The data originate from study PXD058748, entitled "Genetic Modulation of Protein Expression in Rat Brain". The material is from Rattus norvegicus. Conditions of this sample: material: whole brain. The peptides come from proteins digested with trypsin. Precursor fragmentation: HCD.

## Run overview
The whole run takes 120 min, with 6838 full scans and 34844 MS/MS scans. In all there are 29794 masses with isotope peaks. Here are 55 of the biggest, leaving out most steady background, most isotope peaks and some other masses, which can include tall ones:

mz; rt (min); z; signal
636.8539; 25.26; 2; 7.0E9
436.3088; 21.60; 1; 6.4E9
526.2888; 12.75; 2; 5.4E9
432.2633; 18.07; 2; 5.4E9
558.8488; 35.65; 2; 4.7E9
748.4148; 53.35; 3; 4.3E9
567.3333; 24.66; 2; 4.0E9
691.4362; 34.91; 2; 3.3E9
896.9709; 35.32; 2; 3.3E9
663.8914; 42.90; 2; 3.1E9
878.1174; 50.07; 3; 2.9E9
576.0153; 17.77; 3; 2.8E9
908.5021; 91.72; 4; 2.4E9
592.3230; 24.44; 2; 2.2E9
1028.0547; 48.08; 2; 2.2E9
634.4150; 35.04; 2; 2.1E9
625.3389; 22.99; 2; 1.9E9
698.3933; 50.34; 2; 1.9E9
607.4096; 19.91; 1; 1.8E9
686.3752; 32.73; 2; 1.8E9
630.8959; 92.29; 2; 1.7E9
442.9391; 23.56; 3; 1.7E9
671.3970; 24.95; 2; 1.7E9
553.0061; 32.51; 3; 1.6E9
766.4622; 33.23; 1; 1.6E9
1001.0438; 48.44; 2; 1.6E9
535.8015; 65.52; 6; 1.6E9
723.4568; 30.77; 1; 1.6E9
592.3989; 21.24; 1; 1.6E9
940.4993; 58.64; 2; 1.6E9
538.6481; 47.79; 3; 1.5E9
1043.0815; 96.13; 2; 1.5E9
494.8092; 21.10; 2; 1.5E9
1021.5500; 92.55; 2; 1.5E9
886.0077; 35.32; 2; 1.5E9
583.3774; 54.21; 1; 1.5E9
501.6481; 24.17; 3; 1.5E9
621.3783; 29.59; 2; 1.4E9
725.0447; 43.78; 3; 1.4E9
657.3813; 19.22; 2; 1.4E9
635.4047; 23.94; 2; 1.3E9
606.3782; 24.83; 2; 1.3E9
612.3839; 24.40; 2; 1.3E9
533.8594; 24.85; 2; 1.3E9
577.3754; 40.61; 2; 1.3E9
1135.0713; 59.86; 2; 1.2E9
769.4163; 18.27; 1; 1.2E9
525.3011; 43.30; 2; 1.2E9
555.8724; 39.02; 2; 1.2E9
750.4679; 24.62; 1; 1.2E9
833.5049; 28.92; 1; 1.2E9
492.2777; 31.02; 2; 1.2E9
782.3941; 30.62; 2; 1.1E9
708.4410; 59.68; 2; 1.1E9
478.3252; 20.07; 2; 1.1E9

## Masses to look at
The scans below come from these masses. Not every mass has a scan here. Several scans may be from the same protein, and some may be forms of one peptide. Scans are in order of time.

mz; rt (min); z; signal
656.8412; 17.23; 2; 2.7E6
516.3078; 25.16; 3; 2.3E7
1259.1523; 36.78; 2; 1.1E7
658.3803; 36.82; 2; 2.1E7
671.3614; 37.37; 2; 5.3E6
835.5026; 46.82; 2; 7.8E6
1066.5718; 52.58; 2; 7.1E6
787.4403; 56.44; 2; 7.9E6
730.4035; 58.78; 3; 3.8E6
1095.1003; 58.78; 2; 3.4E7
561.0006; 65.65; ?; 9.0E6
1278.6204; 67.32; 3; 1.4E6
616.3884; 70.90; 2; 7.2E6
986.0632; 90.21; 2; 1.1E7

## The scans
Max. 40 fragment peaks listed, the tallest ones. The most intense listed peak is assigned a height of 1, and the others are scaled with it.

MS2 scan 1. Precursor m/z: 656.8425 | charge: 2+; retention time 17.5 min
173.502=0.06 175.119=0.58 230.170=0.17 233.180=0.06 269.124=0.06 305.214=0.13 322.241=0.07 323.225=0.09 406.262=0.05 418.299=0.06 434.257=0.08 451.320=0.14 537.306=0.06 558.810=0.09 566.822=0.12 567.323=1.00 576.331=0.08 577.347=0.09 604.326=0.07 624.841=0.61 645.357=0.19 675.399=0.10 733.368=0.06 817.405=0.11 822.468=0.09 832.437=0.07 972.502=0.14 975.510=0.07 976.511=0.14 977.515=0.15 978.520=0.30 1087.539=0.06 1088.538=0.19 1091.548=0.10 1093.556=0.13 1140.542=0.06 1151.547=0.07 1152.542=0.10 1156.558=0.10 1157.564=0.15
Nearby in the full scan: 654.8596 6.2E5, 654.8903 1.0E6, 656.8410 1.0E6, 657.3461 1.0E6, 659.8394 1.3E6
ID: (tmtpro)-TM(ox)DEVIER
Estimated probability: 0.90
Protein: Retinal dehydrogenase 2 (Aldh1a2, Q63639)
Marked peaks: 175.119 is y1, 305.214 is intact tag, 406.262 is b1, 604.326 is b3-CH4SO, 624.841 is parent-CH4SO^2+, 645.357 is y5, 733.368 is b4-CH4SO, 832.437 is b5-CH4SO

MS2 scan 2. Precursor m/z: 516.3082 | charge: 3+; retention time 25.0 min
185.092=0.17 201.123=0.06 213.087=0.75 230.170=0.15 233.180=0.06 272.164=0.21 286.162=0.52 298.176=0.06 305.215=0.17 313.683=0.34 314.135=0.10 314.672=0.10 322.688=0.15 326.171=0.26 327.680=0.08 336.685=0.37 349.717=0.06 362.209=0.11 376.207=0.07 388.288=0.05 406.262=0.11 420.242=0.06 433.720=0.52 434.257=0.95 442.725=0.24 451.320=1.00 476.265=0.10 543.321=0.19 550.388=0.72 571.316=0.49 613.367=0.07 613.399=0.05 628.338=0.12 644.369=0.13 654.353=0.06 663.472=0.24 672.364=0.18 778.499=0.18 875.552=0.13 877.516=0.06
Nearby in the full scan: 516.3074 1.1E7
ID: (tmtpro)-EHTPDIVK(tmtpro)
Estimated probability: 0.99
Protein: Rabenosyn, RAB effector (Rbsn, D3ZL11)
Marked peaks: 185.092 is internal-PD-CO, 213.087 is internal-PD, 286.162 is b2^2+, 305.215 is intact tag, 314.135 is internal-TPD, 326.171 is internal-PDI, 327.680 is b3-H2O^2+, 336.685 is b3^2+, 376.207 is b4-H2O^2+, 406.262 is a1, 433.720 is b5-H2O^2+, 434.257 is b1, 442.725 is b5^2+, 451.320 is y1, 543.321 is a2, 550.388 is y2, 571.316 is b2, 644.369 is a3, 654.353 is b3-H2O, 663.472 is y3, 672.364 is b3, 778.499 is y4, 875.552 is y5

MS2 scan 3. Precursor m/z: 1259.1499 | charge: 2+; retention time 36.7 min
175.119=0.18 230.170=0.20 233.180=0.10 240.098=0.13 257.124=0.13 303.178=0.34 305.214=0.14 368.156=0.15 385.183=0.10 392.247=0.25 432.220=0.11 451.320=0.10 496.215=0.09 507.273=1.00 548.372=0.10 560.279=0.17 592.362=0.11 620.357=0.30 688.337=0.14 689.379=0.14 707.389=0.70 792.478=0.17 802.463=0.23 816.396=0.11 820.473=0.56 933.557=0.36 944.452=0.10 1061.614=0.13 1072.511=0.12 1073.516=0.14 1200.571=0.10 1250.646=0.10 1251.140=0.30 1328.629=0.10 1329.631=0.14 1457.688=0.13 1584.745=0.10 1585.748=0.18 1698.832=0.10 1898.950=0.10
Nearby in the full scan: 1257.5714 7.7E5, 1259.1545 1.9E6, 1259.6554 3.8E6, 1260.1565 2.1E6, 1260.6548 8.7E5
ID: (tmtpro)-SDLSLIQQQQQQQQQEQR
Estimated probability: 0.99
Protein: Family with sequence similarity 171, member B (Fam171b, D3ZTG3)
Marked peaks: 175.119 is y1, 257.124 is internal-QQ, 303.178 is y2, 305.214 is intact tag, 385.183 is internal-QQQ, 392.247 is b1, 432.220 is y3, 507.273 is b2, 560.279 is y4, 592.362 is a3, 620.357 is b3, 688.337 is y5, 689.379 is b4-H2O, 707.389 is b4, 792.478 is a5, 802.463 is b5-H2O, 816.396 is y6, 820.473 is b5, 933.557 is b6, 944.452 is y7, 1061.614 is b7, 1072.511 is y8, 1073.516 is y8 M+1, 1200.571 is y9, 1250.646 is parent-NH3^2+, 1328.629 is y10, 1329.631 is y10 M+1, 1584.745 is y12

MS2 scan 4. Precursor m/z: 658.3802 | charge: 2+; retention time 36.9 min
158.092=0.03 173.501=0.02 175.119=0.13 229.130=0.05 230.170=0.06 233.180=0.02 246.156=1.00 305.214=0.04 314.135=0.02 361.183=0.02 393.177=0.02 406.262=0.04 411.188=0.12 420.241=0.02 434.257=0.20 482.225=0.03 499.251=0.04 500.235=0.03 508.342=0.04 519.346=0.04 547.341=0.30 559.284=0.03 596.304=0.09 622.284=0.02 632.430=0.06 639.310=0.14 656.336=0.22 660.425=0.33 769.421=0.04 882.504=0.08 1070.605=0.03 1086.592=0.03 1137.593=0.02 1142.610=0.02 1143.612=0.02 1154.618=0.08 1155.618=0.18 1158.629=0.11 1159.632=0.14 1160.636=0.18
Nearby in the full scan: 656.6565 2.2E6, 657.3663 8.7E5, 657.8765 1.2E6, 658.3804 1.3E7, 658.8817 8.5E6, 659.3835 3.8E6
ID: (tmtpro)-ELLPPTDAR
Estimated probability: 0.99
Protein: Oxysterol-binding protein (Osbpl6, A6HMH4)
Marked peaks: 158.092 is y1-NH3, 175.119 is y1, 229.130 is y2-NH3, 246.156 is y2, 305.214 is intact tag, 314.135 is internal-PTD, 361.183 is y3, 406.262 is a1, 411.188 is internal-PPTD, 434.257 is b1, 482.225 is internal-PPTDA, 519.346 is a2, 547.341 is b2, 559.284 is y5, 632.430 is a3, 639.310 is y6-NH3, 656.336 is y6, 660.425 is b3, 769.421 is y7, 882.504 is y8, 1070.605 is b7

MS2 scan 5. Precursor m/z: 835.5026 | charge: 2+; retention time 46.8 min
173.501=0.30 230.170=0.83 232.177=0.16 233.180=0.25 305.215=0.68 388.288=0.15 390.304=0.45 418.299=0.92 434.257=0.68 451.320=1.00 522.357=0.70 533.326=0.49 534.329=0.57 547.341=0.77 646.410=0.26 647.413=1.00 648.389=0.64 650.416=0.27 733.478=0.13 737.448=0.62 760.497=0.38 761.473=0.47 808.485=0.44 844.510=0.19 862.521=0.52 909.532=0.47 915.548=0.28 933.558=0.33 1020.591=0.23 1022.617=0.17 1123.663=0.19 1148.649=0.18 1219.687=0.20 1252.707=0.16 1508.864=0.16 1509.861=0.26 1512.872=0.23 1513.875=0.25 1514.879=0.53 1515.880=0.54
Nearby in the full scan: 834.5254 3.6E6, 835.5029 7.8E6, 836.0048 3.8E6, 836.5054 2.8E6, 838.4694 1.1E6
ID: (tmtpro)-LETLTASQAK(tmtpro)
Estimated probability: 0.99
Protein: Acyl-CoA-binding domain-containing protein 5 (Acbd5, A0FKI7)
Marked peaks: 305.215 is intact tag, 390.304 is a1, 418.299 is b1, 451.320 is y1, 522.357 is y2, 547.341 is b2, 648.389 is b3, 650.416 is y3, 733.478 is a4, 737.448 is y4, 761.473 is b4, 808.485 is y5, 844.510 is b5-H2O, 862.521 is b5, 909.532 is y6, 915.548 is b6-H2O, 933.558 is b6, 1020.591 is b7, 1022.617 is y7, 1123.663 is y8, 1148.649 is b8, 1219.687 is b9, 1252.707 is y9

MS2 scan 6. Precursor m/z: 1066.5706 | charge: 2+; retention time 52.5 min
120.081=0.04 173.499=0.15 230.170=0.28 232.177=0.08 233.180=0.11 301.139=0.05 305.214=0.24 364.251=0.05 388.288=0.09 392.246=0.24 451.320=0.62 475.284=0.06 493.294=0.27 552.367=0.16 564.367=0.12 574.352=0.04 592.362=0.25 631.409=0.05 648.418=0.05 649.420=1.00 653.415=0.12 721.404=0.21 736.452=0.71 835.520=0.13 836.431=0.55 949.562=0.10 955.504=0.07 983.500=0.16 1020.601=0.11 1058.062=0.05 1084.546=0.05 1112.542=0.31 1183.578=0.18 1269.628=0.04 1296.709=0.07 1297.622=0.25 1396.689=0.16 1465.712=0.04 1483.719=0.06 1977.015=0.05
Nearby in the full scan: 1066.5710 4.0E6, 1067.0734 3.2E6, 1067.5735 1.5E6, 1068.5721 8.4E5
ID: (tmtpro)-STVEDFEANVSPTK(tmtpro)
Estimated probability: 0.99
Protein: Family with sequence similarity 171, member B (Fam171b, D3ZTG3)
Marked peaks: 120.081 is immonium F, 305.214 is intact tag, 364.251 is a1, 392.246 is b1, 451.320 is y1, 475.284 is b2-H2O, 493.294 is b2, 552.367 is y2, 564.367 is a3, 574.352 is b3-H2O, 592.362 is b3, 631.409 is y3-H2O, 649.420 is y3, 721.404 is b4, 736.452 is y4, 835.520 is y5, 836.431 is b5, 949.562 is y6, 955.504 is a6, 983.500 is b6, 1020.601 is y7, 1058.062 is parent-NH3^2+, 1084.546 is a7, 1112.542 is b7, 1183.578 is b8, 1269.628 is a9, 1296.709 is y9, 1297.622 is b9, 1396.689 is b10, 1465.712 is b11-H2O, 1483.719 is b11

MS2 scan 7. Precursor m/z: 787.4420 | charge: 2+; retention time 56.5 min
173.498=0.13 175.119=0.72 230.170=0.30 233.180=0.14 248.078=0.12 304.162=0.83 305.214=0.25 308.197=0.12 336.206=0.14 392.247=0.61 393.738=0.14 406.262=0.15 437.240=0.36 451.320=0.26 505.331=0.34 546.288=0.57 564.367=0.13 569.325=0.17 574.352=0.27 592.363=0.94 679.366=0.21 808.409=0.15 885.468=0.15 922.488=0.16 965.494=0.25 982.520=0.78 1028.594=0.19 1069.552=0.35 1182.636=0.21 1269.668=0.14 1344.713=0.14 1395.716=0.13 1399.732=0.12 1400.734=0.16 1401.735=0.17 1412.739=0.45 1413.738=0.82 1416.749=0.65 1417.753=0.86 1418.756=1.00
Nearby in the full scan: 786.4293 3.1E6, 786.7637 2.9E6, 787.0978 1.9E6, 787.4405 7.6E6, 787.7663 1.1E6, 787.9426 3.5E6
ID: (tmtpro)-SLSPPLELEER
Estimated probability: 0.99
Protein: Tuberin (Tsc2, P49816)
Marked peaks: 175.119 is y1, 304.162 is y2, 305.214 is intact tag, 308.197 is internal-PPL, 392.247 is b1, 437.240 is internal-PPLE, 505.331 is b2, 546.288 is y4, 564.367 is a3, 574.352 is b3-H2O, 592.363 is b3, 679.366 is internal-PPLELE, 885.468 is y7, 965.494 is y8-NH3, 982.520 is y8, 1028.594 is b7, 1069.552 is y9, 1182.636 is y10

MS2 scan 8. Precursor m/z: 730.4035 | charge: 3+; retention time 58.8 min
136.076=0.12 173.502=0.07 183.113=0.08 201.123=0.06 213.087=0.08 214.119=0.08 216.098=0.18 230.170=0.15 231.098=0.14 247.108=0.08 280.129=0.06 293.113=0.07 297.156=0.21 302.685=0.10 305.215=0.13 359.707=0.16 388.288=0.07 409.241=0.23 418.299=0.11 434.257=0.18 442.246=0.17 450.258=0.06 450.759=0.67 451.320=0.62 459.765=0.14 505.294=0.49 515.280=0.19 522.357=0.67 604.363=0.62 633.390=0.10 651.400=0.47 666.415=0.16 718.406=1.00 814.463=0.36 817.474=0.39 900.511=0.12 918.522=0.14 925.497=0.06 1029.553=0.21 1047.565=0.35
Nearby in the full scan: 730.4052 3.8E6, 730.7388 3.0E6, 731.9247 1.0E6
ID: (tmtpro)-EAVNVTEISQYEAK(tmtpro)
Estimated probability: 0.99
Protein: Family with sequence similarity 169, member A (Fam169a, A0A8I6G2A6)
Marked peaks: 136.076 is immonium Y, 183.113 is internal-VT-H2O, 201.123 is internal-VT, 213.087 is internal-TE-H2O, 214.119 is internal-VN, 216.098 is internal-SQ, 231.098 is internal-TE, 293.113 is internal-YE, 305.215 is intact tag, 434.257 is b1, 451.320 is y1, 505.294 is b2, 515.280 is y6^2+, 522.357 is y2, 604.363 is b3, 633.390 is y3-H2O, 651.400 is y3, 718.406 is b4, 814.463 is y4, 817.474 is b5, 900.511 is b6-H2O, 918.522 is b6, 925.497 is y5-NH3, 1029.553 is y6, 1047.565 is b7

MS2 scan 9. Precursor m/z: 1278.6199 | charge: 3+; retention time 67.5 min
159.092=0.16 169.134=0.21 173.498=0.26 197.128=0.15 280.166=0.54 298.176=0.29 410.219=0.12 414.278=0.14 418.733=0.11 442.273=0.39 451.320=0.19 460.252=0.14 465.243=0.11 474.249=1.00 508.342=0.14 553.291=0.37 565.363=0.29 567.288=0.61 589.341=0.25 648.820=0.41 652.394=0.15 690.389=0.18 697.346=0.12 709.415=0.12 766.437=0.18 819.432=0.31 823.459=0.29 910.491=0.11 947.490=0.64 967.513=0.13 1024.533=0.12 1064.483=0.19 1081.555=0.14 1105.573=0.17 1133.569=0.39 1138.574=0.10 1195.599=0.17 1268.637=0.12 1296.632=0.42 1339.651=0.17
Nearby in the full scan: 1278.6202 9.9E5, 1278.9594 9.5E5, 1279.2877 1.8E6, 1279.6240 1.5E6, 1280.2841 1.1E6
ID: (tmtpro)-HFTEQWYPVTLPTGSGGSGGMGSGGGGGSGGGSGGK(tmtpro)
Estimated probability: 0.99
Protein: Ras/Rap GTPase-activating protein SynGAP (Syngap1, Q9QUH6)
Marked peaks: 159.092 is immonium W, 169.134 is internal-PV-CO, 197.128 is internal-PV, 280.166 is internal-PVT-H2O, 298.176 is internal-PVT, 410.219 is b4^2+, 414.278 is a1, 442.273 is b1, 451.320 is y1, 465.243 is b5-H2O^2+, 474.249 is b5^2+, 508.342 is y2, 565.363 is y3, 567.288 is b6^2+, 589.341 is b2, 648.820 is b7^2+, 652.394 is y4, 690.389 is b3, 697.346 is b8^2+, 709.415 is y5, 766.437 is y6, 819.432 is b4, 823.459 is y7, 910.491 is y8, 947.490 is b5, 967.513 is y9, 1024.533 is y10, 1064.483 is y25^2+, 1081.555 is y11, 1105.573 is a6, 1133.569 is b6, 1138.574 is y12, 1195.599 is y13, 1268.637 is a7, 1296.632 is b7, 1339.651 is y15

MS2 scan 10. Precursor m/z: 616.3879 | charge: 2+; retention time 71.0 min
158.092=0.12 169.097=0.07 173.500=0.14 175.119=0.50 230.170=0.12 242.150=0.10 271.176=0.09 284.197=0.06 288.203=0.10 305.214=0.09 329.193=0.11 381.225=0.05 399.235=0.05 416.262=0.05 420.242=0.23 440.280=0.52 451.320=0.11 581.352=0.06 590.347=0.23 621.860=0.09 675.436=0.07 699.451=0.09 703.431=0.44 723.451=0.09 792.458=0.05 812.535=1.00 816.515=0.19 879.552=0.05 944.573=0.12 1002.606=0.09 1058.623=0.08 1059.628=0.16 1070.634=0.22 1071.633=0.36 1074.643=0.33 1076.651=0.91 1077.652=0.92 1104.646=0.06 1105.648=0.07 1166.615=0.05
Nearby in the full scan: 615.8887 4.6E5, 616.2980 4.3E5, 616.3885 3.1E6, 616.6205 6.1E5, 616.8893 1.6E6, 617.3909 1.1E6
ID: (tmtpro)-DLGLLQLR
Estimated probability: 0.99
Protein: Tetratricopeptide repeat protein 39B (Ttc39b, D3ZC96)
Marked peaks: 158.092 is y1-NH3, 175.119 is y1, 271.176 is y2-NH3, 284.197 is internal-LGL, 288.203 is y2, 305.214 is intact tag, 399.235 is y3-NH3, 416.262 is y3, 420.242 is b1, 590.347 is b3, 675.436 is a4, 699.451 is y6, 703.431 is b4, 812.535 is y7, 816.515 is b5, 944.573 is b6

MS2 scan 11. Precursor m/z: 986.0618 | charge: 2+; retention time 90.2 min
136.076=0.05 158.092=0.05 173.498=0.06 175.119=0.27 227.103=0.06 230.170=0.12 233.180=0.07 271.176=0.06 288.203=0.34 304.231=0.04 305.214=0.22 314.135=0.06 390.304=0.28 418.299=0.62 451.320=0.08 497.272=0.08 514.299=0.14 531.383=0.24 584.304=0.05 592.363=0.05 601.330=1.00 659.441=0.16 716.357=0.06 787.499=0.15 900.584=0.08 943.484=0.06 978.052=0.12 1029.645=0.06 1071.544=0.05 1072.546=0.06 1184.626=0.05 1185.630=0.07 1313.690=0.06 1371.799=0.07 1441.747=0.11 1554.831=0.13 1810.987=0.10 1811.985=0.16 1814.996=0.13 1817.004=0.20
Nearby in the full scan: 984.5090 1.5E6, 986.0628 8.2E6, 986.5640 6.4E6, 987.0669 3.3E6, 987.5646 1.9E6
ID: (tmtpro)-LLQQLQNLDSPELR
Estimated probability: 0.99
Protein: Tuberin (Tsc2, P49816)
Marked peaks: 158.092 is y1-NH3, 175.119 is y1, 227.103 is internal-PE, 271.176 is y2-NH3, 288.203 is y2, 305.214 is intact tag, 314.135 is internal-SPE, 390.304 is a1, 418.299 is b1, 497.272 is y4-NH3, 514.299 is y4, 531.383 is b2, 584.304 is y5-NH3, 601.330 is y5, 659.441 is b3, 716.357 is y6, 787.499 is b4, 900.584 is b5, 943.484 is y8, 1071.544 is y9, 1072.546 is y9 M+1, 1184.626 is y10

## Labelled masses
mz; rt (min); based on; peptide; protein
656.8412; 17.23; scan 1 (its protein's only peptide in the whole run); (tmtpro)-TM(ox)DEVIER; Aldh1a2 (rests on one peptide)
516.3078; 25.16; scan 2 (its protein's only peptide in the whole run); (tmtpro)-EHTPDIVK(tmtpro); Rbsn (rests on one peptide)
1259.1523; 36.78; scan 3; (tmtpro)-SDLSLIQQQQQQQQQEQR; Fam171b
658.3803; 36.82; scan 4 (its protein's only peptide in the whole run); (tmtpro)-ELLPPTDAR; Osbpl6 (rests on one peptide)
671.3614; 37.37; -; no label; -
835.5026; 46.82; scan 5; (tmtpro)-LETLTASQAK(tmtpro); Acbd5
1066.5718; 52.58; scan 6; (tmtpro)-STVEDFEANVSPTK(tmtpro); Fam171b
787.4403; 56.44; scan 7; (tmtpro)-SLSPPLELEER; Tsc2
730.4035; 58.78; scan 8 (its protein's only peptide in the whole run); (tmtpro)-EAVNVTEISQYEAK(tmtpro); Fam169a (rests on one peptide)
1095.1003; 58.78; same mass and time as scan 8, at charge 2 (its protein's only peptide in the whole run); (tmtpro)-EAVNVTEISQYEAK(tmtpro); Fam169a (rests on one peptide)
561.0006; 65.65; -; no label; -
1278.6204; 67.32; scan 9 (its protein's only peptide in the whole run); (tmtpro)-HFTEQWYPVTLPTGSGGSGGMGSGGGGGSGGGSGGK(tmtpro); Syngap1 (rests on one peptide)
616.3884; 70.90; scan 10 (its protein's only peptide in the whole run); (tmtpro)-DLGLLQLR; Ttc39b (rests on one peptide)
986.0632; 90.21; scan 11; (tmtpro)-LLQQLQNLDSPELR; Tsc2

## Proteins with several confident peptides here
- Scans 3 and 6: 2 peptides of Family with sequence similarity 171, member B (Fam171b, D3ZTG3). These scans cover residues 37-54 and 780-793 of its 823 residues.
- Scans 7 and 11: 2 peptides of Tuberin (Tsc2, P49816). These scans cover residues 368-381 and 538-548 of its 1809 residues.